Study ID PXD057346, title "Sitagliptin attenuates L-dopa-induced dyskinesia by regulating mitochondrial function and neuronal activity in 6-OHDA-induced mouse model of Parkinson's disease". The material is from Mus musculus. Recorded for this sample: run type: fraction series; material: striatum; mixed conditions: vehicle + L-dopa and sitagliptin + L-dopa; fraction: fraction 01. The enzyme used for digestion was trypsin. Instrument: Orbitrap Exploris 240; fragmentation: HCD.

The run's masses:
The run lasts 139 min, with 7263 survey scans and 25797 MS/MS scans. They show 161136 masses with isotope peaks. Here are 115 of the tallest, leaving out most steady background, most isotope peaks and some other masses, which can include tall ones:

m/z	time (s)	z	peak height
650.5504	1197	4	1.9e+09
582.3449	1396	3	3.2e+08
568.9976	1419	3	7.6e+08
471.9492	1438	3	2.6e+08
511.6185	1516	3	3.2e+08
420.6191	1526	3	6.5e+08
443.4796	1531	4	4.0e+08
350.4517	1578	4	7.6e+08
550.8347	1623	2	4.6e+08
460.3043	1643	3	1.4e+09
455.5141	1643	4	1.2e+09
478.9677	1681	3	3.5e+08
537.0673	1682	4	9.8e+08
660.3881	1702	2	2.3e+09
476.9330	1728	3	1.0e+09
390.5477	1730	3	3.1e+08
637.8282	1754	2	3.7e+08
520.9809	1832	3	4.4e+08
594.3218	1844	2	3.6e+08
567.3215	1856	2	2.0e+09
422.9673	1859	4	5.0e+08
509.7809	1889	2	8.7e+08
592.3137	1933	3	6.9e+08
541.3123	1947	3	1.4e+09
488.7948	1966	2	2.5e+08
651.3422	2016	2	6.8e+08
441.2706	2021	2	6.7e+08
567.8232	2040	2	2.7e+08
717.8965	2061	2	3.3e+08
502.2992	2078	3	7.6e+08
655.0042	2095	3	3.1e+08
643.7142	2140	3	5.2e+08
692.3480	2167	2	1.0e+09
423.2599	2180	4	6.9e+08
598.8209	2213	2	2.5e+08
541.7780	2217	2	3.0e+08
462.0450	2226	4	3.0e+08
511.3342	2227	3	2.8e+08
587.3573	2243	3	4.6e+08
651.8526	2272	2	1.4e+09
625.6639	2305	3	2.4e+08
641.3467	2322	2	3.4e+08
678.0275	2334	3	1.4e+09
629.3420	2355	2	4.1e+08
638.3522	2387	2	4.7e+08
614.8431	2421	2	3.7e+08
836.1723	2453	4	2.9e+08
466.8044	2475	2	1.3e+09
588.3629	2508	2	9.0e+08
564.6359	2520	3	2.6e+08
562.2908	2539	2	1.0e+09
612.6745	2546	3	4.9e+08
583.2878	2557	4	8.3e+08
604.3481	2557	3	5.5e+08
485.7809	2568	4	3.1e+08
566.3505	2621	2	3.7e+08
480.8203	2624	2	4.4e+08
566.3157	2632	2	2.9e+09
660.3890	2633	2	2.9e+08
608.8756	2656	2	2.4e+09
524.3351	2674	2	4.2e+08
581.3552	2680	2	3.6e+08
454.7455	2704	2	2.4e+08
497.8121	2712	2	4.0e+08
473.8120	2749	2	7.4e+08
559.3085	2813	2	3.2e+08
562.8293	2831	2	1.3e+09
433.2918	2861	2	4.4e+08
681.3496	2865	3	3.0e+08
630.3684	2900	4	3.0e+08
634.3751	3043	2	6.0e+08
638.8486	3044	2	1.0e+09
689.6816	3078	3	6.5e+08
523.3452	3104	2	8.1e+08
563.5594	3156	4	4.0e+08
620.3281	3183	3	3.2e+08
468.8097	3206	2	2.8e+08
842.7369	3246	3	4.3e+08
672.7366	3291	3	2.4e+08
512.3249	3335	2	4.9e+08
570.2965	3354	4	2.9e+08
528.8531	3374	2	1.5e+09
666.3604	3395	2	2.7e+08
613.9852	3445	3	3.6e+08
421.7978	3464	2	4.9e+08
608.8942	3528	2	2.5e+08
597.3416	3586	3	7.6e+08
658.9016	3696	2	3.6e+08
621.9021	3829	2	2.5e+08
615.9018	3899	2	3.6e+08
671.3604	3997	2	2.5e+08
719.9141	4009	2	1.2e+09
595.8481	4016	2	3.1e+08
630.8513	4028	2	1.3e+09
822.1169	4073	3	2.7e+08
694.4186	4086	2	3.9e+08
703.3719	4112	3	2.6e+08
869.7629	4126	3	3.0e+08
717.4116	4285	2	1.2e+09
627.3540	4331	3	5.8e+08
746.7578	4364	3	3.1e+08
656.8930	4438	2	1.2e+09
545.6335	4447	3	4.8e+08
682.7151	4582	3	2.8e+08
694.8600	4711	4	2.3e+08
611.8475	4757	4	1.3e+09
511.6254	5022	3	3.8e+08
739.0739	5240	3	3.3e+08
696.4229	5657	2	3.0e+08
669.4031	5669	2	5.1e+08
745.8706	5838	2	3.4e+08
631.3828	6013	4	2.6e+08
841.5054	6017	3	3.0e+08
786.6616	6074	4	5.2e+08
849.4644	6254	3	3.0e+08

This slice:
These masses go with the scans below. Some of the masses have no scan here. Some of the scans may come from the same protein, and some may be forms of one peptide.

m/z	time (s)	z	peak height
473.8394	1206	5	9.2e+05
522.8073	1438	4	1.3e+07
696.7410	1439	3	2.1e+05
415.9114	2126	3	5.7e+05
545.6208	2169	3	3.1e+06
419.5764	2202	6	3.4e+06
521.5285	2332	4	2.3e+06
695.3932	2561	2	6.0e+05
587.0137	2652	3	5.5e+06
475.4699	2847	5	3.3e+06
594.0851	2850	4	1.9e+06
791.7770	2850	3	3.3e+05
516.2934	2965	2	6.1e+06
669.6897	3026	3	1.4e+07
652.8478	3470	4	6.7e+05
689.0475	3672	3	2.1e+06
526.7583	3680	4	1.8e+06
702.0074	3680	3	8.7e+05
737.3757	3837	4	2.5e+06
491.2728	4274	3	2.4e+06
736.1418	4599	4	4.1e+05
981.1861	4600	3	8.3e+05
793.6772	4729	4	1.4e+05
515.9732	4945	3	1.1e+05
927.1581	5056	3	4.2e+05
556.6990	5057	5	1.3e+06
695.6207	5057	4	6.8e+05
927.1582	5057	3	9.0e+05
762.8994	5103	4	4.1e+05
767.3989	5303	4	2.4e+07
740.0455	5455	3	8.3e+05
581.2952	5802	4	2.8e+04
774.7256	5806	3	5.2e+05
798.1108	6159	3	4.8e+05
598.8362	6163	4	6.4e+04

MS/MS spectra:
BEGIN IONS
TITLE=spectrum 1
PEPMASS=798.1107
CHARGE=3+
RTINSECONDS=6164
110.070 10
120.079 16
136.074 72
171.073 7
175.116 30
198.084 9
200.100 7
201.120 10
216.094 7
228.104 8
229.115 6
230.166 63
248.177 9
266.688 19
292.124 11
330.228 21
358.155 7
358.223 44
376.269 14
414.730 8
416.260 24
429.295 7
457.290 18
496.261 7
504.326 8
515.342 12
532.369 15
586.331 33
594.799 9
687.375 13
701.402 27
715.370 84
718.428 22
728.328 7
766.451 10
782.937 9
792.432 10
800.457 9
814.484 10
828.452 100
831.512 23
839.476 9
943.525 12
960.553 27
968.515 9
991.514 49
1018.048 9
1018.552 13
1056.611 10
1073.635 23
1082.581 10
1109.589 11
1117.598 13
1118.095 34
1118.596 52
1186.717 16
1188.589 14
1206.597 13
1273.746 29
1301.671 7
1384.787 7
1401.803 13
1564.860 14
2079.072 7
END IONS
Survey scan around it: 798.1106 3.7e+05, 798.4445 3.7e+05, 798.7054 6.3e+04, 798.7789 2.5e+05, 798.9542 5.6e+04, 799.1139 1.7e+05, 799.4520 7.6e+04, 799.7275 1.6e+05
Possible identities:
* (+229.16)-QVEELYQSLLELGEK(+229.16)R, 0.99
Labelled peaks:
b5 828.45
b4 715.37
immonium Y 136.07
cleaved tag 230.17
b6 991.51
b1 358.22
b3 586.33
y1 175.12
y9 1273.75
y6 960.55
y4-NH3 701.40
y5 2+ 416.26
y5 831.51
y7 1073.64
y4 718.43
a1 330.23
y2 2+ 266.69
b2 457.29
y8 1186.72
y2 532.37
y11 1564.86
b8-H2O 1188.59
y15 2+ M+1 1018.55
y10 1401.80
b8 1206.60
a4 687.38
y6-NH3 943.53
y2-NH3 515.34
int. YQ 292.12
int. SL 201.12
parent-NH3 3+ 792.43
y5-NH3 814.48
y7-NH3 1056.61
y11 2+ 782.94
y14 2+ 968.52
int. QS-H2O 198.08
y15 2+ 1018.05
y12 2+ 839.48
a5 800.46
int. VEE 358.16
y10-NH3 1384.79
a2 429.30
b9-H2O 1301.67
int. QS 216.09
int. VE 229.12

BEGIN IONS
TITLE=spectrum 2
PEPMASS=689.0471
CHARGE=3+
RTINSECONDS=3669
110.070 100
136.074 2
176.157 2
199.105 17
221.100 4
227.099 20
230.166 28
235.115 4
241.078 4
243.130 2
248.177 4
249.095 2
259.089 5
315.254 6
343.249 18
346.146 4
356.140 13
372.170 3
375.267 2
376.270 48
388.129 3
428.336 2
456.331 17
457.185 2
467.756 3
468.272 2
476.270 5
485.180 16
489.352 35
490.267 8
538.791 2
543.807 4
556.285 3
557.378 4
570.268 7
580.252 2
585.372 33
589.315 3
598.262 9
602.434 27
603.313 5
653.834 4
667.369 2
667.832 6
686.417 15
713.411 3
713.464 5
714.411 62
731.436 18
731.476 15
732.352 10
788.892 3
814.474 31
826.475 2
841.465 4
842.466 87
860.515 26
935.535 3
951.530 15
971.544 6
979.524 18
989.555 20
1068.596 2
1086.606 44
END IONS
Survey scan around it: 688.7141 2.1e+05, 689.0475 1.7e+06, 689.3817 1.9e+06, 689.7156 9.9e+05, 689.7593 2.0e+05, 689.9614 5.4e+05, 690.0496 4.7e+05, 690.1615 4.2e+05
Possible identities:
* (+229.16)-LIQ(+0.98)EQHPEEELIK(+229.16), 0.99
Labelled peaks:
immonium H 110.07
b5 842.47
b4 714.41
y1 376.27
y7 1086.61
y2 489.35
b3 585.37
a5 814.47
cleaved tag 230.17
y3 602.43
y5 860.52
int. PE 227.10
y6 989.56
b1 343.25
b6 979.52
b2 456.33
int. PE-CO 199.11
int. PEEE 485.18
y4 731.48
a4 686.42
a6 951.53
int. PEE 356.14
b10 2+ 732.35
int. PEEEL 598.26
b6 2+ 490.27
b9 2+ 667.83
a1 315.25
y6-H2O 971.54
b8 2+ 603.31
int. Q(+0.98)E 259.09
y4-H2O 713.46
a3 557.38
int. Q(+0.98)E-H2O 241.08
int. HP 235.12
y7 2+ 543.81
b11 2+ 788.89
int. EEE 388.13
int. IQ(+0.98)E 372.17
a2 428.34
b7 2+ 538.79
int. IQ(+0.98) 243.13
y7-H2O 1068.60

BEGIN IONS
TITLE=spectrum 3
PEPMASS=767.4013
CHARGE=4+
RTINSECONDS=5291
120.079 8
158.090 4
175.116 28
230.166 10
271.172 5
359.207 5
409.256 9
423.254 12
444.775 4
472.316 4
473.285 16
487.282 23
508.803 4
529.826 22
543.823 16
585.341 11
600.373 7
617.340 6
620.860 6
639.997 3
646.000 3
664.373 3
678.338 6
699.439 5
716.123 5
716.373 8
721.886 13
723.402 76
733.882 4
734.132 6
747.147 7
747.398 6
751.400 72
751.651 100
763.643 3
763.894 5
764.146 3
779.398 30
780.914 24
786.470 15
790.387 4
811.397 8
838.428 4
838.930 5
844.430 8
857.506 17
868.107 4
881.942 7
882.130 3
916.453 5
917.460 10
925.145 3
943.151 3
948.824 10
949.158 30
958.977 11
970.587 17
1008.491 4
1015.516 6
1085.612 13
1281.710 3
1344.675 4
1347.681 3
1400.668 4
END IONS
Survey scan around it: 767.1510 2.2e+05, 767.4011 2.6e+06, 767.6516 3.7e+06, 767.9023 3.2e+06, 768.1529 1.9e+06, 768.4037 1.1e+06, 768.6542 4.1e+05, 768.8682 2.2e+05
Possible identities:
* (+229.16)-EK(+229.16)EQLM(+15.99)ASDDFGRDLASVQALLR, 0.99
Labelled peaks:
parent-CH4SO 4+ M+1 751.65
y13 2+ 723.40
parent-CH4SO 4+ 751.40
y1 175.12
y14 2+ 780.91
b4 2+ 487.28
y8 857.51
y9 970.59
b5 2+ 543.82
y7 786.47
y10 1085.61
b3 2+ 423.25
cleaved tag 230.17
y17 2+ 917.46
b10 2+ 811.40
immonium F 120.08
y16 2+ 881.94
y5 600.37
b6 2+ 617.34
y6 699.44
y15 2+ M+1 838.93
y2-NH3 271.17
b1 359.21
y4 472.32
y15 2+ 838.43
y1-NH3 158.09
y12-NH3 1281.71

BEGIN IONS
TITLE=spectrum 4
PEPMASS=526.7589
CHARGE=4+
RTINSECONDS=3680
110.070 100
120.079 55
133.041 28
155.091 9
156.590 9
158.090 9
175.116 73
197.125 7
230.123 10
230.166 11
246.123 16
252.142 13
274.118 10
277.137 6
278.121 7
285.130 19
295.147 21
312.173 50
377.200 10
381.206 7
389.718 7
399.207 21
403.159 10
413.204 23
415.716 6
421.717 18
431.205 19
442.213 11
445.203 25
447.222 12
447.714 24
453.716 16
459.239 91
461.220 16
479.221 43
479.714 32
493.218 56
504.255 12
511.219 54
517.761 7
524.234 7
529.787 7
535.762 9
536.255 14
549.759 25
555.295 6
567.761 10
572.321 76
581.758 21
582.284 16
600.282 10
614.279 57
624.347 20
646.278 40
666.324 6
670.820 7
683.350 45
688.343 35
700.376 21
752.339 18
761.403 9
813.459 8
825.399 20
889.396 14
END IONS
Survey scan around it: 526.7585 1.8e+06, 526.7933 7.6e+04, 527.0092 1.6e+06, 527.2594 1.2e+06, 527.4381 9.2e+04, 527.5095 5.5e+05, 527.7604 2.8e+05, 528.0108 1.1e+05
Possible identities:
* (+229.16)-M(+15.99)M(+15.99)LDHC(+57.02)LELQLFHR, 0.99
Labelled peaks:
immonium H 110.07
y3 459.24
y4 572.32
y1 175.12
immonium F 120.08
y2 312.17
y5-NH3 683.35
b8 2+ 646.28
b4-CH4SO 688.34
immonium C(cam) 133.04
b5 2+ 445.20
y5 700.38
y2-NH3 295.15
b7 2+ 581.76
b5-CH4SO 825.40
int. FH 285.13
b4 752.34
int. C(+57.02)L-CO 246.12
b5 889.40
cleaved tag 230.17
y3-NH3 442.21
int. C(+57.02)LE 403.16
y3 2+ 230.12
b1 377.20
int. C(+57.02)L 274.12
y2 2+ 156.59
y1-NH3 158.09
y6 813.46
b2 524.23
y4-NH3 555.30

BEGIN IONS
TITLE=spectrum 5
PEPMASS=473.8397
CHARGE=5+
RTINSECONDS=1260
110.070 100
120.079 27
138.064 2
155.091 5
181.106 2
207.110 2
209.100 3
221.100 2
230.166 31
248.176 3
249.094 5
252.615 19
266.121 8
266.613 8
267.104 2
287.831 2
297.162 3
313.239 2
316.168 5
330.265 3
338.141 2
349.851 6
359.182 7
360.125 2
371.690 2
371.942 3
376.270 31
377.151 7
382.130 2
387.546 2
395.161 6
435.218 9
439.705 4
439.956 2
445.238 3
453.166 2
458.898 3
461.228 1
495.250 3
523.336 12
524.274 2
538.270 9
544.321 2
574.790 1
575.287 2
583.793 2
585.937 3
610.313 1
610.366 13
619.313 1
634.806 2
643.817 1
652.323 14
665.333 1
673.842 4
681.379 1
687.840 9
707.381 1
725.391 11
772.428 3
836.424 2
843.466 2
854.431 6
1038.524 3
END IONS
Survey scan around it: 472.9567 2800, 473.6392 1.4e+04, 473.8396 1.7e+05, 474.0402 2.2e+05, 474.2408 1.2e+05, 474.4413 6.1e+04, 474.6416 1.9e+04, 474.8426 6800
Possible identities:
* HQEHK(+229.16)GEIDAHEDSFK(+229.16), 0.99
Labelled peaks:
immonium H 110.07
y1 376.27
cleaved tag 230.17
immonium F 120.08
b9 2+ 652.32
y3 610.37
y2 523.34
y4 725.39
b10 2+ 687.84
b7 2+ 538.27
b9 3+ 435.22
b2 266.12
b4 2+ 266.61
b7 3+ 359.18
b3-H2O 377.15
y5 854.43
b3 395.16
b2-NH3 249.09
b6 3+ 316.17
int. AH 209.10
b5 2+ 445.24
b13 3+ 585.94
b5 3+ 297.16
b10 3+ 458.90
int. HED 382.13
y5-H2O 836.42
int. EH 267.10
int. AH-CO 181.11
int. DAHE 453.17
int. AHE 338.14
int. K(+229.16)GE 544.32
y4-H2O 707.38
b9-NH3 2+ 643.82
int. EHK(+229.16)G 681.38

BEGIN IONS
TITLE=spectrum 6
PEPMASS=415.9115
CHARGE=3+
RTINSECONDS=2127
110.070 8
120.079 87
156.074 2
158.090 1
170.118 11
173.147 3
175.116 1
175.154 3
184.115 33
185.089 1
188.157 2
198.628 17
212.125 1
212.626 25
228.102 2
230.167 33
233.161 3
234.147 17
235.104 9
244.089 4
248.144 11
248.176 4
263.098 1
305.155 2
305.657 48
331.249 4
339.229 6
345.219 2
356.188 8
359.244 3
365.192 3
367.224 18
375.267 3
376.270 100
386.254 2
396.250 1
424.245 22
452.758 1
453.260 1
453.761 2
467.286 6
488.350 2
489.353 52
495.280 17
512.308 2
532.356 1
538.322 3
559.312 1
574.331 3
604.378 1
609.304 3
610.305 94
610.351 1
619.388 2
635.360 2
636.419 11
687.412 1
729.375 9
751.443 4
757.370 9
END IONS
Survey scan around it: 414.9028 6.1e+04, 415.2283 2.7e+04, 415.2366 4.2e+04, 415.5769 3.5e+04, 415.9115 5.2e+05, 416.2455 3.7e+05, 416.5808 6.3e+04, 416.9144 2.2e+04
Possible identities:
* (+229.16)-HGADFLK(+229.16), 0.99
Labelled peaks:
y1 376.27
b4 610.31
immonium F 120.08
y2 489.35
b4 2+ 305.66
cleaved tag 230.17
b1 2+ 184.12
b2 2+ 212.63
b2 424.25
b1 367.22
b3 495.28
b3 2+ 248.14
y3 636.42
a5 729.38
int. DF-CO 235.10
b5 757.37
immonium H 110.07
a3 467.29
a1 339.23
y4 751.44
int. GAD 244.09
y1-NH3 359.24
y3-NH3 619.39
a2 396.25
int. DF 263.10

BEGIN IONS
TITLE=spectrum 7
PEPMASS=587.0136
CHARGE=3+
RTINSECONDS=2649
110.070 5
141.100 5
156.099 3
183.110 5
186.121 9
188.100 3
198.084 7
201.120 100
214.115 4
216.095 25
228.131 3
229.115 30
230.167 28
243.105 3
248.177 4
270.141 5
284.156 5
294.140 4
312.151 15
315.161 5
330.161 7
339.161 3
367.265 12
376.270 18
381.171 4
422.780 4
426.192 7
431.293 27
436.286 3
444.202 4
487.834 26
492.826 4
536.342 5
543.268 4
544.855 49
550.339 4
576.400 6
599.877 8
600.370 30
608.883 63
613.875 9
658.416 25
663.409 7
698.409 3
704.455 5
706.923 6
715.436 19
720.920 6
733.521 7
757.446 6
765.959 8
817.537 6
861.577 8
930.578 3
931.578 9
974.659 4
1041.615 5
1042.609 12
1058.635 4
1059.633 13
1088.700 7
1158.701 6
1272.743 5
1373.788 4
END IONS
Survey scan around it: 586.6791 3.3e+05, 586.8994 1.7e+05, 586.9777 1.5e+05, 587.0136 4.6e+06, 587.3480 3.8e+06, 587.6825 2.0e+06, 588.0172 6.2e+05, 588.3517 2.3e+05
Possible identities:
* DLTNVQNLQK(+229.16)K(+229.16), 0.99
Labelled peaks:
a2 201.12
y6 2+ 608.88
y5 2+ 544.86
b2 229.12
y6-NH3 2+ 600.37
cleaved tag 230.17
y3 2+ 431.29
y4 2+ 487.83
int. TN 216.10
y7 2+ 658.42
y8 2+ 715.44
y1 376.27
b3-H2O 312.15
y2 2+ 367.27
int. NV-CO 186.12
y9 2+ 765.96
y3 861.58
b3 330.16
y2 733.52
b4-H2O 426.19
int. TN-H2O 198.08
y5 1088.70
y8-NH3 2+ 706.92
y9-NH3 2+ 757.45
int. TNV 315.16
y5-NH3 2+ 536.34
y4 974.66
y3-NH3 2+ 422.78
int. NV 214.12
b5 543.27
b4 444.20
int. VQ 228.13
int. TN-CO 188.10
int. QN 243.11

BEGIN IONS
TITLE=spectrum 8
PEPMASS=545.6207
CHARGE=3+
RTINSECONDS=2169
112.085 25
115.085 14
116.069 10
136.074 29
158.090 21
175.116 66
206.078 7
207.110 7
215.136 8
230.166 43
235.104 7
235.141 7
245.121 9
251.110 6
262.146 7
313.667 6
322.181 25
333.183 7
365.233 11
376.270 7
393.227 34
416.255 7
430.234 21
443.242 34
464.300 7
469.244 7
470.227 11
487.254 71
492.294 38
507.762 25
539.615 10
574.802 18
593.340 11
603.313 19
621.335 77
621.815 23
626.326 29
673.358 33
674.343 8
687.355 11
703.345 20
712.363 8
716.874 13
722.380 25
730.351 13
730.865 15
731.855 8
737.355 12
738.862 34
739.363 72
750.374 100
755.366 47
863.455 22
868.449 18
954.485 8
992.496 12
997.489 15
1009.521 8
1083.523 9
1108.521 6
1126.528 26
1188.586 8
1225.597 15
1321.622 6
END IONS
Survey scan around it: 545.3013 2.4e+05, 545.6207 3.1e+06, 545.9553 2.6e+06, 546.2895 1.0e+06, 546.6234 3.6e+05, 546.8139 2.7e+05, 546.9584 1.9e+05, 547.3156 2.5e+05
Possible identities:
* (+229.16)-YVEEIERGPASR, 0.99
Labelled peaks:
b4 750.37
b3 621.34
y5 487.25
y1 175.12
y7-NH3 755.37
cleaved tag 230.17
b2 492.29
b1 393.23
y8 2+ 443.24
immonium Y 136.07
y6-NH3 626.33
y10-NH3 1126.53
immonium R-NH3 112.09
a4 722.38
y9 2+ 507.76
y6 2+ 322.18
y11 2+ 621.82
b5 863.46
y1-NH3 158.09
y4 430.23
b8 2+ 603.31
b7 2+ 574.80
y8-NH3 868.45
y9-NH3 997.49
y11-NH3 1225.60
b11 2+ 730.87
b6 992.50
a1 365.23
b10 2+ 687.36
a3 593.34
y5-NH3 470.23
parent-H2O 3+ 539.62
y2-NH3 245.12
b8-NH3 1188.59
a2 464.30
y4-NH3 2+ 207.11
y3 333.18
y5-H2O 469.24
y2 262.15
y6-NH3 2+ 313.67

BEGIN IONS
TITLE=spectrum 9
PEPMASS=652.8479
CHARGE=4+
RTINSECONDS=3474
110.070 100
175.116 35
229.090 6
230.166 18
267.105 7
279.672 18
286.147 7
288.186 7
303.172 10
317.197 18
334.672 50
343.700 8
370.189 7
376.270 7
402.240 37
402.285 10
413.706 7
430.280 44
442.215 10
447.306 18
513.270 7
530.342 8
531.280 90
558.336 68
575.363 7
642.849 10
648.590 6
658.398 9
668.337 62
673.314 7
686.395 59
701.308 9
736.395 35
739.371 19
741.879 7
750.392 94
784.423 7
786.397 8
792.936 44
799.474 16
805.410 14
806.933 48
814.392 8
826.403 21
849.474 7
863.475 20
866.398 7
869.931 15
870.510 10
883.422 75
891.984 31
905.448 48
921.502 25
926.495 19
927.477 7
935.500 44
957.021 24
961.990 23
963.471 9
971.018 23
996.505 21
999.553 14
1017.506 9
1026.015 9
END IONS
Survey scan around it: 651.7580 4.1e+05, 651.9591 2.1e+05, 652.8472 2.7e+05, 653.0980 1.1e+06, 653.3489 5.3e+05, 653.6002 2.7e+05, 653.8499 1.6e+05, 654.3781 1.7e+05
Possible identities:
* (+229.16)-SLQQLAEERSQLLGSAHEVQR, 0.99
Labelled peaks:
immonium H 110.07
b11 2+ 750.39
y4 531.28
y8 883.42
b3 558.34
y5 668.34
b4 686.40
y5 2+ 334.67
b12 2+ 806.93
y16 2+ 905.45
b15 2+ 935.50
b2 430.28
y3 402.24
y1 175.12
b14 2+ 891.98
b16 2+ 971.02
y17 2+ 961.99
y9 996.51
y7 826.40
b13 2+ 863.48
y6 739.37
b15-H2O 2+ 926.50
cleaved tag 230.17
b1 317.20
b5 799.47
y15 2+ 869.93
y14 2+ 805.41
b7 999.55
y8 2+ 442.22
y2 303.17
b9 2+ 642.85
a2 402.29
b6 870.51
y18 2+ 1026.02
y18-NH3 2+ 1017.51
a4 658.40
a3 530.34
y7 2+ 413.71
int. HE 267.11
y6 2+ 370.19
b11-NH3 2+ 741.88
y8-NH3 866.40
y2-NH3 286.15
y4-H2O 513.27
parent-NH3 4+ 648.59

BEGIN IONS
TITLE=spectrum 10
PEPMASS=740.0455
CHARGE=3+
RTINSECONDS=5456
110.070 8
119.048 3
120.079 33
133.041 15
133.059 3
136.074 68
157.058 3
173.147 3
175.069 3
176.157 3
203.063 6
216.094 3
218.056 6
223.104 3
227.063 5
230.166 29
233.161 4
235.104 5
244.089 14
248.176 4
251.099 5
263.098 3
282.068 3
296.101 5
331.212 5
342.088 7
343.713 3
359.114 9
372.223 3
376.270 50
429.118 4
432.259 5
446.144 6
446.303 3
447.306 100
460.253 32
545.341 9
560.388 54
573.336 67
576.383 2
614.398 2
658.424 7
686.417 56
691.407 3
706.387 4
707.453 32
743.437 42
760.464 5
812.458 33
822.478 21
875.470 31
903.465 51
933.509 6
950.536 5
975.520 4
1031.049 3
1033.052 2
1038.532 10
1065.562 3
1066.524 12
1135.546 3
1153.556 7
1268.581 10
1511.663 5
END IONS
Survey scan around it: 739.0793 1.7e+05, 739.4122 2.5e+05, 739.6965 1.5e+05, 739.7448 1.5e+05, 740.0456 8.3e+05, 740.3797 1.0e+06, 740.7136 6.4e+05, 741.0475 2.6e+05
Possible identities:
* (+229.16)-TELLGC(+57.02)YSDQDFLAK(+229.16), 0.99
Labelled peaks:
y2 447.31
immonium Y 136.07
b3 573.34
b4 686.42
y3 560.39
b6 903.47
y1 376.27
b5 743.44
immonium F 120.08
b2 460.25
y4 707.45
a6 875.47
cleaved tag 230.17
y5 822.48
immonium C(cam) 133.04
int. DQ 244.09
b7 1066.52
a7 1038.53
b9 1268.58
a3 545.34
int. DQD 359.11
b8 1153.56
a4 658.42
int. SDQD 446.14
int. SD 203.06
int. GC(+57.02) 218.06
y6-NH3 933.51
b1 331.21
int. DF-CO 235.10
y6 950.54
int. YS 251.10
b11 1511.66
a2 432.26
int. SD-CO 175.07
int. DF 263.10
b8-H2O 1135.55
y7 1065.56
int. YS-CO 223.10
int. DQ-CO 216.09

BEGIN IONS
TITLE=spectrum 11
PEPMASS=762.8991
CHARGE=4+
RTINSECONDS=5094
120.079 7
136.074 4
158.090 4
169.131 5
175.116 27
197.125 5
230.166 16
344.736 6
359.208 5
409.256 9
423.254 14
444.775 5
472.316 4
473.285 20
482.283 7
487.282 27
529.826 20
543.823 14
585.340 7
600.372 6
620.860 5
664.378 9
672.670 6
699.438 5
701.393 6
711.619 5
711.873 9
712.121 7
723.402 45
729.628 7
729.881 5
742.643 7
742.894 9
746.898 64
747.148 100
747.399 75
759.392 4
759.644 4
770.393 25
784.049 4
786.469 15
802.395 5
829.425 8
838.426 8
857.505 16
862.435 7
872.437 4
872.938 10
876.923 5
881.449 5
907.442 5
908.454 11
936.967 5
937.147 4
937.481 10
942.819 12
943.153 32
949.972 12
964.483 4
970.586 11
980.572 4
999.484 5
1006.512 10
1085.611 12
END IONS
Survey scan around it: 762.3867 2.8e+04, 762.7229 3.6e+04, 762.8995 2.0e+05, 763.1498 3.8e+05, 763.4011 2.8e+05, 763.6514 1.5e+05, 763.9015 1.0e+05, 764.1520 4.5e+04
Compared with scan 3, the neutral mass is about 18.01 Da lighter. Recurring here: scan 3's y5, y6, y7, y8, y9, y10, y13 2+ and y15 2+. Shifted by that mass, divided by the ion's charge: scan 3's b10 2+ to 802.40, y16 2+ to 872.94, y17 2+ to 908.45.
Possible identities:
* (+229.16)-EK(+229.16)EQLM(+15.99)AS(-18.01)DDFGRDLASVQALLR, 0.50
* (+229.16)-EK(+229.16)EQLM(+15.99)ASDD(-18.01)FGRDLASVQALLR, 0.20
* (+229.16)-EK(+229.16)EQLM(+15.99)ASD(-18.01)DFGRDLASVQALLR, 0.20
Labelled peaks (best match):
parent-CH4SO 4+ M+1 747.15
parent-CH4SO 4+ M+2 747.40
parent-CH4SO 4+ 746.90
y13 2+ 723.40
y1 175.12
b4 2+ 487.28
y8 857.51
cleaved tag 230.17
y7 786.47
b3 2+ 423.25
b5 2+ 543.82
y10 1085.61
y9 970.59
y17 2+ 908.45
y16 2+ 872.94
y15 2+ 838.43
y15-H2O 2+ 829.43
immonium F 120.08
y5 600.37
y6 699.44
b1 359.21
b10 2+ 802.40
y1-NH3 158.09
b17 3+ 784.05
y4 472.32

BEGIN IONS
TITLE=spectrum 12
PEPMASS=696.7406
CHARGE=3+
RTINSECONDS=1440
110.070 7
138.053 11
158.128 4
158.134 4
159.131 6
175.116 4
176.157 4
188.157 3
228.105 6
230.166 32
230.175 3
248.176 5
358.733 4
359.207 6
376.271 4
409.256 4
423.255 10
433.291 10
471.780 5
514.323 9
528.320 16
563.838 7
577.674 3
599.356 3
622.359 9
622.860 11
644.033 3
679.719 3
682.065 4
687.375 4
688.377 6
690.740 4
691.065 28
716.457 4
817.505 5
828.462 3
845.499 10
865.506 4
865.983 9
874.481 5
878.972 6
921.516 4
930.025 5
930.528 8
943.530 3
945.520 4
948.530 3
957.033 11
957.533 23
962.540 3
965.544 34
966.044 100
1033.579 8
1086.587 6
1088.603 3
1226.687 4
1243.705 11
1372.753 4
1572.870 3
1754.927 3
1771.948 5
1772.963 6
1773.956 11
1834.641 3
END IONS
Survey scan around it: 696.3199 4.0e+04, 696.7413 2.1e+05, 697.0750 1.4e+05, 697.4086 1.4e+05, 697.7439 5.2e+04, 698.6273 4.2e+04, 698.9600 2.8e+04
Possible identities:
* (+229.16)-EK(+229.16)EPIAASTNRGK(+229.16), 0.99
Labelled peaks:
cleaved tag 230.17
parent-NH3 3+ 691.07
b5 2+ 528.32
y10 1243.71
y10 2+ M+1 622.86
b3 845.50
y2 433.29
b3 2+ 423.26
y10 2+ 622.36
y8 1033.58
b6 2+ 563.84
b1 359.21
a3 817.51
b4 2+ 471.78
y6-NH3 874.48
b2 716.46
y12 2+ 865.51
y7-NH3 945.52
y1 376.27
y11 1372.75
parent-H2O 3+ 690.74
y10-NH3 1226.69
b2 2+ 358.73
b7 2+ 599.36
b11 2+ 828.46
y7 962.54

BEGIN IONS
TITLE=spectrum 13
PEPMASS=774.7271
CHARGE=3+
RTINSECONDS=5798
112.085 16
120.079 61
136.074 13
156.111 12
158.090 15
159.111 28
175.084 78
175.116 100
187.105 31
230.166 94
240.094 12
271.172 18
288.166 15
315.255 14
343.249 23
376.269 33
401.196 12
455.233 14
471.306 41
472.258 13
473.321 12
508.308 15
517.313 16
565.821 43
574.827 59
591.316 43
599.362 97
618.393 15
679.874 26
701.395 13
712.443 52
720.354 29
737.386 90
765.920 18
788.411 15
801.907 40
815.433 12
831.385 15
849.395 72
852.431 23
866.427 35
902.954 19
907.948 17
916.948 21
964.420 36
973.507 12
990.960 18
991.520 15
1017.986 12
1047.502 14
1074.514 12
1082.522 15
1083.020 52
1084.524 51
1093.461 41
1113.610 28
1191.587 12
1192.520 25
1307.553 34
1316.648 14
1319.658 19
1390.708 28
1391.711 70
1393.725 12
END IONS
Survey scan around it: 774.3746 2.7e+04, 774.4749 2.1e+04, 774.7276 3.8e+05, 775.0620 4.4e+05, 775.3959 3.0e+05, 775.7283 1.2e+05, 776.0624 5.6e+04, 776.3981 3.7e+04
Possible identities:
* (+229.16)-LQQLFRDVEDEETW(+15.99)IR, 0.90
Labelled peaks:
y1 175.12
b3 599.36
cleaved tag 230.17
b10 2+ 737.39
y6 849.40
immonium F 120.08
b4 712.44
b7 2+ 565.82
y4 591.32
y8 1093.46
b2 471.31
b11 2+ 801.91
y7 964.42
b12 2+ 866.43
y10 1307.55
y5 720.35
b7-NH3 1113.61
b9 2+ 679.87
y9 1192.52
b1 343.25
b13 2+ 916.95
y2-NH3 271.17
b13-H2O 2+ 907.95
immonium R-NH3 112.09
y6-H2O 831.39
y1-NH3 158.09
b6 2+ 508.31
a1 315.26
y3-H2O 472.26
b14 2+ 1017.99

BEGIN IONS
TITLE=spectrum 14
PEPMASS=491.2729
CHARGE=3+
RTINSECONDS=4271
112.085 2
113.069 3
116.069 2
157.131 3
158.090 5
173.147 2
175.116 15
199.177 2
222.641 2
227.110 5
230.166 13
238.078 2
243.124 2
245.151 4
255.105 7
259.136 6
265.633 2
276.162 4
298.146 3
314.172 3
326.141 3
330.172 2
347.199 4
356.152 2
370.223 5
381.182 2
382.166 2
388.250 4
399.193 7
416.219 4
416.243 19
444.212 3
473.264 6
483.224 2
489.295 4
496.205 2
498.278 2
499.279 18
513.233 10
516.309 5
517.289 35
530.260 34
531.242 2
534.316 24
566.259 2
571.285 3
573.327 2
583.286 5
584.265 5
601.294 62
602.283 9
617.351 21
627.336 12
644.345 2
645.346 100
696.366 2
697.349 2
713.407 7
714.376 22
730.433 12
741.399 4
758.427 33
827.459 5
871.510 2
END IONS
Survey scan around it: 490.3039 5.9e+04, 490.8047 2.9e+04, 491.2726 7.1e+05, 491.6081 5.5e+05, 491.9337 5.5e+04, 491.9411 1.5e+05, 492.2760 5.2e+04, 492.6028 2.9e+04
Possible identities:
* (+229.16)-WTQLLANS(-18.01)ATR, 0.90
Labelled peaks:
b3 645.35
y6 601.29
b2 517.29
y5 530.26
b4 758.43
y7 714.38
a3 617.35
b1 416.24
b2-H2O 499.28
y1 175.12
cleaved tag 230.17
b3-H2O 627.34
a4 730.43
y5-NH3 513.23
int. ANS(-18.01) 255.11
y4-NH3 399.19
y2-NH3 259.14
y6-H2O 583.29
y8 827.46
y1-NH3 158.09
y6-NH3 584.27
a2 489.30
y2 276.16
y4 416.22
a1 388.25
b4-NH3 741.40
y3 347.20
int. ANS(-18.01)A 326.14
immonium R-NH3 112.09
y7-H2O 696.37
y7-NH3 697.35
int. NS(-18.01)AT 356.15
y3-NH3 330.17
y5 2+ 265.63
b5 871.51

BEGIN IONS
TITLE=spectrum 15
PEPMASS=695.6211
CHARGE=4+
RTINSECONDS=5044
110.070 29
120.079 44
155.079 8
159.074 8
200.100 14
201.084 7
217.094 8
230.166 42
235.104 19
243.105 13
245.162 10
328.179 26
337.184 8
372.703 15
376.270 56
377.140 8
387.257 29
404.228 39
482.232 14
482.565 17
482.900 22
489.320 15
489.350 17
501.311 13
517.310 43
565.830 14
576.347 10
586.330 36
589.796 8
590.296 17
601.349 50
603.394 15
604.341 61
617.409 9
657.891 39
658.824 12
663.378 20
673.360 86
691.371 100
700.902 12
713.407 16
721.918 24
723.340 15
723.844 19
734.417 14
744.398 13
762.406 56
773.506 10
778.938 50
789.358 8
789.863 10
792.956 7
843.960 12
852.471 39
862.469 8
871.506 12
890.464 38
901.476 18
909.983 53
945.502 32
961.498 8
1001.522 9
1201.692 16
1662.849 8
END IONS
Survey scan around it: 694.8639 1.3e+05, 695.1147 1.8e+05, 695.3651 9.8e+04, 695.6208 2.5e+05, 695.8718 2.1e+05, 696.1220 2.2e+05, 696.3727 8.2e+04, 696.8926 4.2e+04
Possible identities:
* (+229.16)-SSLSSAQADFNQLAELDRQIK(+229.16), 0.99
Labelled peaks:
b5 691.37
y15 3+ 673.36
b4 604.34
y1 376.27
b6 762.41
y13 2+ 909.98
y8 2+ 601.35
y11 2+ 778.94
immonium F 120.08
b3 517.31
cleaved tag 230.17
y9 2+ 657.89
b2 404.23
y12 2+ 852.47
b7 890.46
b4-H2O 586.33
y14 2+ 945.50
y4 2+ 387.26
y10 2+ 721.92
a5 663.38
y13-NH3 2+ 901.48
y2 489.35
y8 1201.69
y10-NH3 2+ 713.41
a3 489.32
a6 734.42
int. AQ 200.10
y7 2+ 565.83
y6 2+ 501.31
b6-H2O 744.40
int. NQ 243.11
y5-NH3 871.51
y12-NH3 2+ 843.96
a4 576.35
y4 773.51
y3 617.41
int. DFN 377.14
a7 862.47
b8 961.50
int. SA 159.07
int. AE 201.08

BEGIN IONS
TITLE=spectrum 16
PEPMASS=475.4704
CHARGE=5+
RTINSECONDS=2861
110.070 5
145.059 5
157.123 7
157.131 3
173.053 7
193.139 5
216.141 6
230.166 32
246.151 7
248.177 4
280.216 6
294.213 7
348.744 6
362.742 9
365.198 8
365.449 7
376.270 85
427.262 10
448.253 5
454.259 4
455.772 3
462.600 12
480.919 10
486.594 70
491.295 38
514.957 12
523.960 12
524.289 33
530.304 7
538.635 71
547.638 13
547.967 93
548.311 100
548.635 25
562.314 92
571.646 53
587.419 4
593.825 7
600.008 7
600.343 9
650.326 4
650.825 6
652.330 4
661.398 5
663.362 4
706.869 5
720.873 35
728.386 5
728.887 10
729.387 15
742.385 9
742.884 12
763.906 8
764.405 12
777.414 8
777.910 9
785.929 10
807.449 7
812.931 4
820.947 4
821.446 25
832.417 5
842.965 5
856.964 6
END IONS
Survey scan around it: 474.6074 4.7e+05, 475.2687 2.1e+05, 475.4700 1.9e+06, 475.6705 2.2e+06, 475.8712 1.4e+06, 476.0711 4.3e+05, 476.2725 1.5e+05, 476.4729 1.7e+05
Possible identities:
* (+229.16)-K(+229.16)HEGFERDLAALGDK(+229.16), 0.99
Labelled peaks:
y3 548.31
b10 3+ 547.97
y1 376.27
b8 3+ 486.59
b11 3+ 571.65
y2 491.30
b8-NH3 2+ 720.87
b9 3+ 524.29
cleaved tag 230.17
b10 2+ 821.45
b8 2+ 729.39
b9 2+ 785.93
b3 2+ 427.26
b2 2+ 362.74
b9-NH3 2+ M+1 777.91
b9-NH3 2+ 777.41
b6 2+ 593.83
int. GD 173.05
y3-H2O 530.30
y2 2+ 246.15
b1 2+ 294.21
b11 2+ 856.96
int. GD-CO 145.06
immonium H 110.07
y4 661.40
b7 3+ 448.25
b1 587.42
b7-NH3 2+ 663.36
b10-NH3 2+ 812.93
b4 2+ 455.77

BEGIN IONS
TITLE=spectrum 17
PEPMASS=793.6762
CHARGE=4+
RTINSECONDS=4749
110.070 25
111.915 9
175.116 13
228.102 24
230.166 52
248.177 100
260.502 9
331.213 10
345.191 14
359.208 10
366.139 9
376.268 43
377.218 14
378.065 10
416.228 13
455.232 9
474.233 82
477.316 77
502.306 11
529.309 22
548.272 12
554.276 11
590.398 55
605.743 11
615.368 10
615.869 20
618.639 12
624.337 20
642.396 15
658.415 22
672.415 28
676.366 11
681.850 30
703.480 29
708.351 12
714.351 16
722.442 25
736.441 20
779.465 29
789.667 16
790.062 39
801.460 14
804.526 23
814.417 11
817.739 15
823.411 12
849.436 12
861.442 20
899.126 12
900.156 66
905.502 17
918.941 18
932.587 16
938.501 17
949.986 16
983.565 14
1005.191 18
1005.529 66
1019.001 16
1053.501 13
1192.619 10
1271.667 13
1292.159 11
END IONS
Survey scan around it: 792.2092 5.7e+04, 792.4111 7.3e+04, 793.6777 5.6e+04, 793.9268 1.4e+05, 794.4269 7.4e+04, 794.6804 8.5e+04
Possible identities:
* (+229.16)-EN(+0.98)SLK(+229.16)TDDYGRDLSSVQTLLTK(+229.16), 0.98
Labelled peaks:
b2 474.23
y2 477.32
y20 3+ 900.16
y3 590.40
cleaved tag 230.17
y1 376.27
b17 3+ 790.06
b8 2+ 681.85
y4 703.48
y5 804.53
b19 3+ 861.44
b7 2+ 624.34
b12-NH3 2+ 918.94
y21 3+ 938.50
y14 2+ 905.50
b14-NH3 2+ 1019.00
b15 3+ 714.35
y6 932.59
b20 3+ 899.13
b12 3+ 618.64
b1 359.21
a1 331.21

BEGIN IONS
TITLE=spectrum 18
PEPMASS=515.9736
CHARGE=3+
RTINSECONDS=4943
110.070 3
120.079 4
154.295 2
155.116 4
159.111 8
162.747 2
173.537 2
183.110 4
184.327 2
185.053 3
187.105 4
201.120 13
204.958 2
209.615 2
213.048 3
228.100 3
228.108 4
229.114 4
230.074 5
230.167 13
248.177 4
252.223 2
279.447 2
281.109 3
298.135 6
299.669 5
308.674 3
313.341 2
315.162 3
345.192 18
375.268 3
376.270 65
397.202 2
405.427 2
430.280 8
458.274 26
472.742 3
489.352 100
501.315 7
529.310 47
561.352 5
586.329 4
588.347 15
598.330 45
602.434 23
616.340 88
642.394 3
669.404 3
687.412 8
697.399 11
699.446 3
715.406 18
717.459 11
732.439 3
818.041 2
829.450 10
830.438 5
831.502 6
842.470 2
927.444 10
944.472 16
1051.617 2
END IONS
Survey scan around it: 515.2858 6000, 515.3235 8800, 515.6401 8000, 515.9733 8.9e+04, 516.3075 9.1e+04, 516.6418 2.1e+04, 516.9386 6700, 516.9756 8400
Possible identities:
* (+229.16)-DLASVNN(+0.98)LLK(+229.16), 0.95
Labelled peaks:
y2 489.35
b4 616.34
y1 376.27
b3 529.31
b4-H2O 598.33
b2 458.27
y3 602.43
b5 715.41
b1 345.19
b7 944.47
a4 588.35
cleaved tag 230.17
int. N(+0.98)L-CO 201.12
y4 717.46
b5-H2O 697.40
b6 829.45
b7-NH3 927.44
a5 687.41
int. SV-CO 159.11
a2 430.28
a3 501.32
y5 831.50
int. NN(+0.98) 230.07
int. SV 187.11
int. N(+0.98)L 229.11
y4-H2O 699.45

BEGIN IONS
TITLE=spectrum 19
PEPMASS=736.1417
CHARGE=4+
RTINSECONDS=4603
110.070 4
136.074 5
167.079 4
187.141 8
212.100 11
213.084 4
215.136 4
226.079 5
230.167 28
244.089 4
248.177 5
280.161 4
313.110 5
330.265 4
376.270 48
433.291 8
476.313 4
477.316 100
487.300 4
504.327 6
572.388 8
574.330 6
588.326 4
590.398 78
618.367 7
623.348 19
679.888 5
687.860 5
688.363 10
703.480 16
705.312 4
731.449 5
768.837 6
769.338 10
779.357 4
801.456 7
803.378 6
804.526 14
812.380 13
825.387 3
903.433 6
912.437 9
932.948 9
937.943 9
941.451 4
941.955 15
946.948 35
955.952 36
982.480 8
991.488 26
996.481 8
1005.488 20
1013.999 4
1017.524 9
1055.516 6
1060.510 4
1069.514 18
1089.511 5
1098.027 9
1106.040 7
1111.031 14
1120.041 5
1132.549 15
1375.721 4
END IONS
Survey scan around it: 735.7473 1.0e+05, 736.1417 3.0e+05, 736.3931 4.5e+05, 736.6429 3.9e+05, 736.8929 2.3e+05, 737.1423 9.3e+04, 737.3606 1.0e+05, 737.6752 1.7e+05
Relative to scan 17, this peptide measures about 230.14 Da lighter. Shared peaks include that scan's y1, y2, y3, y4 and y5. Moved by the same mass: scan 17's b2 to 244.09.
Possible identities:
* ENSLK(+229.16)TDDYGRDLSSVQTLLTK(+229.16), 0.99
Labelled peaks:
y2 477.32
y3 590.40
y1 376.27
b15 2+ 955.95
b15-H2O 2+ 946.95
cleaved tag 230.17
b16 2+ 1005.49
b17 2+ 1069.51
y4 703.48
b8 1132.55
b18-H2O 2+ 1111.03
y5 804.53
b12 2+ 812.38
b14 2+ 912.44
b7 1017.52
b16-H2O 2+ 996.48
int. TL-CO 187.14
y3-H2O 572.39
b5 801.46
b12-H2O 2+ 803.38
int. K(+229.16)TD 574.33
b14-H2O 2+ 903.43
b18 2+ 1120.04
b3-H2O 313.11
b2-H2O 226.08
immonium Y 136.07
int. TL 215.14
b2 244.09
b17-H2O 2+ 1060.51

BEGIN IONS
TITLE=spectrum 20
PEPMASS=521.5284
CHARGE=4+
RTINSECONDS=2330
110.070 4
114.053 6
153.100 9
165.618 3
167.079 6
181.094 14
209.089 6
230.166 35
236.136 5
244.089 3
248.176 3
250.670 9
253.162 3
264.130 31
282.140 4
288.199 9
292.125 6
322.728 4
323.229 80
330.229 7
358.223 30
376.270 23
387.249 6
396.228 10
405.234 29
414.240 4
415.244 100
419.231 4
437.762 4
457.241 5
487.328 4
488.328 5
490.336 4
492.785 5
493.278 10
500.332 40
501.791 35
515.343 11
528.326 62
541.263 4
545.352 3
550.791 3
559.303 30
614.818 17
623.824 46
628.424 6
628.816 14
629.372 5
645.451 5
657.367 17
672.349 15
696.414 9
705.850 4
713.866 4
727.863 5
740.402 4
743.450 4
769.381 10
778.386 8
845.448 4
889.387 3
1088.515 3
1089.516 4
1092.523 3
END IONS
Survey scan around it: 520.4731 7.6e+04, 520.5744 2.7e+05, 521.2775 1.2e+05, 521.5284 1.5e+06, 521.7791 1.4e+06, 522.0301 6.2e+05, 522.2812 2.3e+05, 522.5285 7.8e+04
Possible identities:
* (+229.16)-QGIET(-18.01)PEDQNDLRK(+229.16), 0.90
Labelled peaks:
b2 415.24
y3 2+ 323.23
b3 528.33
y8 2+ 623.82
a3 500.33
cleaved tag 230.17
y6 2+ 501.79
y7 2+ 559.30
b1 358.22
y1 376.27
y8-H2O 2+ 614.82
b4 657.37
y9 2+ 672.35
int. T(-18.01)P 181.09
y2-NH3 515.34
y11-H2O 2+ 769.38
y6-NH3 2+ 493.28
int. T(-18.01)P-CO 153.10
y11 2+ 778.39
a1 330.23
a2 387.25
y3-NH3 628.42
y6-H2O 2+ 492.79
a4 629.37
y3 645.45
y5 2+ 437.76
y4-NH3 743.45
y10 2+ 713.87
b5 740.40
int. DQ 244.09
y7-NH3 2+ 550.79

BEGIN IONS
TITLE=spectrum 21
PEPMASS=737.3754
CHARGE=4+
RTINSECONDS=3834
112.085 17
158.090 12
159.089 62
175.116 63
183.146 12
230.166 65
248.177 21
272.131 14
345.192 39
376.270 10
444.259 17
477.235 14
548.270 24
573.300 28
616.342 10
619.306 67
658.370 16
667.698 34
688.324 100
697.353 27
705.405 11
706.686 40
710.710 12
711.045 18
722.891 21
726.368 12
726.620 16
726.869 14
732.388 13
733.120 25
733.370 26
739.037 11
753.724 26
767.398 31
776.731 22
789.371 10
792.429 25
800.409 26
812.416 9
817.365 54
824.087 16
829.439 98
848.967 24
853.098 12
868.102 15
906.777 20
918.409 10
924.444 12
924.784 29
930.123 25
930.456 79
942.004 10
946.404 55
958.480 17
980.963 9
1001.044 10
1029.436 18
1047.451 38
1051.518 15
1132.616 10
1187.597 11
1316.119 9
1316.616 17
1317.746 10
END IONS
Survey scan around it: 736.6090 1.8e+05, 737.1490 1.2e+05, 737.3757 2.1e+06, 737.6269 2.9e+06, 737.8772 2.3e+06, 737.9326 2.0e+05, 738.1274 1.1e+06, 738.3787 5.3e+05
Possible identities:
* (+229.16)-DVEDEETWIREK(+229.16)EPIAASTNR, 0.99
Labelled peaks:
b4 688.32
y8 829.44
y6 619.31
cleaved tag 230.17
y1 175.12
immonium W 159.09
b6 946.40
b5 817.37
b13 3+ 706.69
b1 345.19
b7 1047.45
y15 3+ 667.70
b3 573.30
y17 3+ 753.72
b16 3+ 800.41
parent-NH3 4+ M+1 733.37
y12-NH3 2+ 792.43
parent-NH3 4+ 733.12
y5 548.27
y13-NH3 2+ 848.97
b15 3+ 776.73
y11 2+ 722.89
b7-H2O 1029.44
y16 3+ M+1 711.05
b2 444.26
immonium R-NH3 112.09
y9 958.48
b17 3+ 824.09
y10 2+ 658.37
y20 3+ 868.10
y2-NH3 272.13
y4 477.24
y7 732.39
y1-NH3 158.09
y16 3+ 710.71
b18 3+ 853.10
y18 2+ 1187.60
b14 3+ 739.04
a6 918.41
y15 2+ 1001.04
y14-NH3 2+ 942.00
a5 789.37
int. EK(+229.16)E 616.34
y8-NH3 812.42

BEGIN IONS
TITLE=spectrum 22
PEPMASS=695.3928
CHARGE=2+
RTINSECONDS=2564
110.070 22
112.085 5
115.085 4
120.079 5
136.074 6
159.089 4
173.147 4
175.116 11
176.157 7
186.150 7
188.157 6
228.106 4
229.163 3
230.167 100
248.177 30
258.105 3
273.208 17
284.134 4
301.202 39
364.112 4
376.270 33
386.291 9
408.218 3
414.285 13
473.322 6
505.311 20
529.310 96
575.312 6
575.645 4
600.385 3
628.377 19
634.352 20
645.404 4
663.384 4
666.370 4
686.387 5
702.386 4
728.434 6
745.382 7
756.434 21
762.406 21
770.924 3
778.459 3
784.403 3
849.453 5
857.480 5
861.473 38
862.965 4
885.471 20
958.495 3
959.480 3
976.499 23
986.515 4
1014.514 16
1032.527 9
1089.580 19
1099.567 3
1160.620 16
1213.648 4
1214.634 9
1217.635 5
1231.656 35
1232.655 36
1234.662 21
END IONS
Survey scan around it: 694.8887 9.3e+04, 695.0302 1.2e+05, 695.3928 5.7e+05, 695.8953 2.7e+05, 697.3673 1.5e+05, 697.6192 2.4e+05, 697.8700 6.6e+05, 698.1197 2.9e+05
Possible identities:
* (+229.16)-AIN(+0.98)VQEEK(+229.16), 0.99
Labelled peaks:
cleaved tag 230.17
b3 529.31
b1 301.20
y5 861.47
y1 376.27
y6 976.50
b5 756.43
y4 762.41
y2 505.31
b6 885.47
y3 634.35
b4 628.38
y7 1089.58
a1 273.21
b7 1014.51
b2 414.29
a2 386.29
y4-NH3 745.38
a5 728.43
a6 857.48
parent-H2O 2+ 686.39
a7 986.52
y6-H2O 958.50
a4 600.39
int. QE 258.11
y6-NH3 959.48

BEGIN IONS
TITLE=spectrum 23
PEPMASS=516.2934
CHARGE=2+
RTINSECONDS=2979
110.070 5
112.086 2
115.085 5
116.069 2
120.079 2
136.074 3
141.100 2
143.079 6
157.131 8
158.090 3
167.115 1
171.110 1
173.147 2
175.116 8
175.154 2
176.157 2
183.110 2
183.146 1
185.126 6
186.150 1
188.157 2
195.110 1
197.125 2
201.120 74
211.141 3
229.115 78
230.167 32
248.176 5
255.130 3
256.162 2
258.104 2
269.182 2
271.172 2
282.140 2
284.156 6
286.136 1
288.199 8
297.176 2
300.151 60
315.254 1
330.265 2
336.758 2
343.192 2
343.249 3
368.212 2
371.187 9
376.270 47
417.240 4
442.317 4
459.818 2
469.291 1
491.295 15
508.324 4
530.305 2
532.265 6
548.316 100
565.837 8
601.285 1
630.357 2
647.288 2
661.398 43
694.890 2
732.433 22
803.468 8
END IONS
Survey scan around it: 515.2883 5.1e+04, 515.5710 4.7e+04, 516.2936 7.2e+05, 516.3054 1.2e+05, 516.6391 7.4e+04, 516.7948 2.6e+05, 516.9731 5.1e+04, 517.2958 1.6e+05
Against scan 16, the neutral mass is about 1341.74 Da lighter. Shared peaks include that scan's y1, y2, y3 and y4.
Possible identities:
* DLAALGDK(+229.16), 0.99
Labelled peaks:
y3 548.32
b2 229.12
a2 201.12
b3 300.15
y1 376.27
y4 661.40
cleaved tag 230.17
y5 732.43
y2 491.30
b4 371.19
int. LA-CO 157.13
y6 803.47
int. LA 185.13
int. AA 143.08
int. AA-CO 115.09
b3-H2O 282.14
int. LAA 256.16
y3-H2O 530.31
a4 343.19
int. LG 171.11
int. LGD 286.14

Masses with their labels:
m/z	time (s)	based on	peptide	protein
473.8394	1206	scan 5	HQEHK(+229.16)GEIDAHEDSFK(+229.16)	Sptan1
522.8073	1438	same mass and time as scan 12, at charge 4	(+229.16)-EK(+229.16)EPIAASTNRGK(+229.16)	Sptan1
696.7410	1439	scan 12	(+229.16)-EK(+229.16)EPIAASTNRGK(+229.16)	Sptan1
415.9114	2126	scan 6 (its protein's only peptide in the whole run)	(+229.16)-HGADFLK(+229.16)	Pld1 (rests on one peptide)
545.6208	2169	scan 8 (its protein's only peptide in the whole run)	(+229.16)-YVEEIERGPASR	Kank3 (rests on one peptide)
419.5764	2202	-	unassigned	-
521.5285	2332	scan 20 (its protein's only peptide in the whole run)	(+229.16)-QGIET(-18.01)PEDQNDLRK(+229.16)	Sf1 (rests on one peptide)
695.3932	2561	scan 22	(+229.16)-AIN(+0.98)VQEEK(+229.16)	Sptan1
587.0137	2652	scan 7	DLTNVQNLQK(+229.16)K(+229.16)	Sptan1
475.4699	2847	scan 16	(+229.16)-K(+229.16)HEGFERDLAALGDK(+229.16)	Sptan1
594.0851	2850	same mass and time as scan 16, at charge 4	(+229.16)-K(+229.16)HEGFERDLAALGDK(+229.16)	Sptan1
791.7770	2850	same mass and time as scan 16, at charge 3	(+229.16)-K(+229.16)HEGFERDLAALGDK(+229.16)	Sptan1
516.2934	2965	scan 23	DLAALGDK(+229.16)	Sptan1
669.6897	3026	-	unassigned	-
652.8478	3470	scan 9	(+229.16)-SLQQLAEERSQLLGSAHEVQR	Sptan1
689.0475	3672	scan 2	(+229.16)-LIQ(+0.98)EQHPEEELIK(+229.16)	Sptan1
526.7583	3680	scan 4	(+229.16)-M(+15.99)M(+15.99)LDHC(+57.02)LELQLFHR	Sptan1
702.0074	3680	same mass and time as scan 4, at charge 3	(+229.16)-M(+15.99)M(+15.99)LDHC(+57.02)LELQLFHR	Sptan1
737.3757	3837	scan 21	(+229.16)-DVEDEETWIREK(+229.16)EPIAASTNR	Sptan1
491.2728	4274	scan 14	(+229.16)-WTQLLANS(-18.01)ATR	Sptan1
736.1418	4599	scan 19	ENSLK(+229.16)TDDYGRDLSSVQTLLTK(+229.16)	Sptan1
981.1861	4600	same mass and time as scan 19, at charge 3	ENSLK(+229.16)TDDYGRDLSSVQTLLTK(+229.16)	Sptan1
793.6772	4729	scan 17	(+229.16)-EN(+0.98)SLK(+229.16)TDDYGRDLSSVQTLLTK(+229.16)	Sptan1
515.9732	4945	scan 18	(+229.16)-DLASVNN(+0.98)LLK(+229.16)	Sptan1
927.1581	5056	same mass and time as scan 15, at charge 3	(+229.16)-SSLSSAQADFNQLAELDRQIK(+229.16)	Sptan1
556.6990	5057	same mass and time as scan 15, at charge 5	(+229.16)-SSLSSAQADFNQLAELDRQIK(+229.16)	Sptan1
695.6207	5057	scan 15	(+229.16)-SSLSSAQADFNQLAELDRQIK(+229.16)	Sptan1
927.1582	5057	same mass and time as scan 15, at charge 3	(+229.16)-SSLSSAQADFNQLAELDRQIK(+229.16)	Sptan1
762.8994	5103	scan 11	(+229.16)-EK(+229.16)EQLM(+15.99)AS(-18.01)DDFGRDLASVQALLR (site uncertain)	Sptan1
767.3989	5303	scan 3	(+229.16)-EK(+229.16)EQLM(+15.99)ASDDFGRDLASVQALLR	Sptan1
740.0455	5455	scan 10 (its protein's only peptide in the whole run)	(+229.16)-TELLGC(+57.02)YSDQDFLAK(+229.16)	Miga2 (rests on one peptide)
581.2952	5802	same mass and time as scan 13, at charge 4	(+229.16)-LQQLFRDVEDEETW(+15.99)IR	Sptan1
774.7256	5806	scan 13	(+229.16)-LQQLFRDVEDEETW(+15.99)IR	Sptan1
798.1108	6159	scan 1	(+229.16)-QVEELYQSLLELGEK(+229.16)R	Sptan1
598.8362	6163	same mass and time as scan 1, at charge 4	(+229.16)-QVEELYQSLLELGEK(+229.16)R	Sptan1

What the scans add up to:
- Scans 1, 2, 3, 4, 5, 7, 9, 11, 12, 13, 14, 15, 16, 17, 18, 19, 21, 22 and 23: 17 peptides of Spectrin alpha chain, non-erythrocytic 1 (Sptan1, P16546). These scans cover residues 215-227, 273-295, 403-418, 709-719, 786-814, 1068-1083, 1217-1237, 1274-1288, 1439-1452, 1493-1500, 1689-1698, 1996-2017, 2065-2075 and 2138-2158 of its 2472 residues.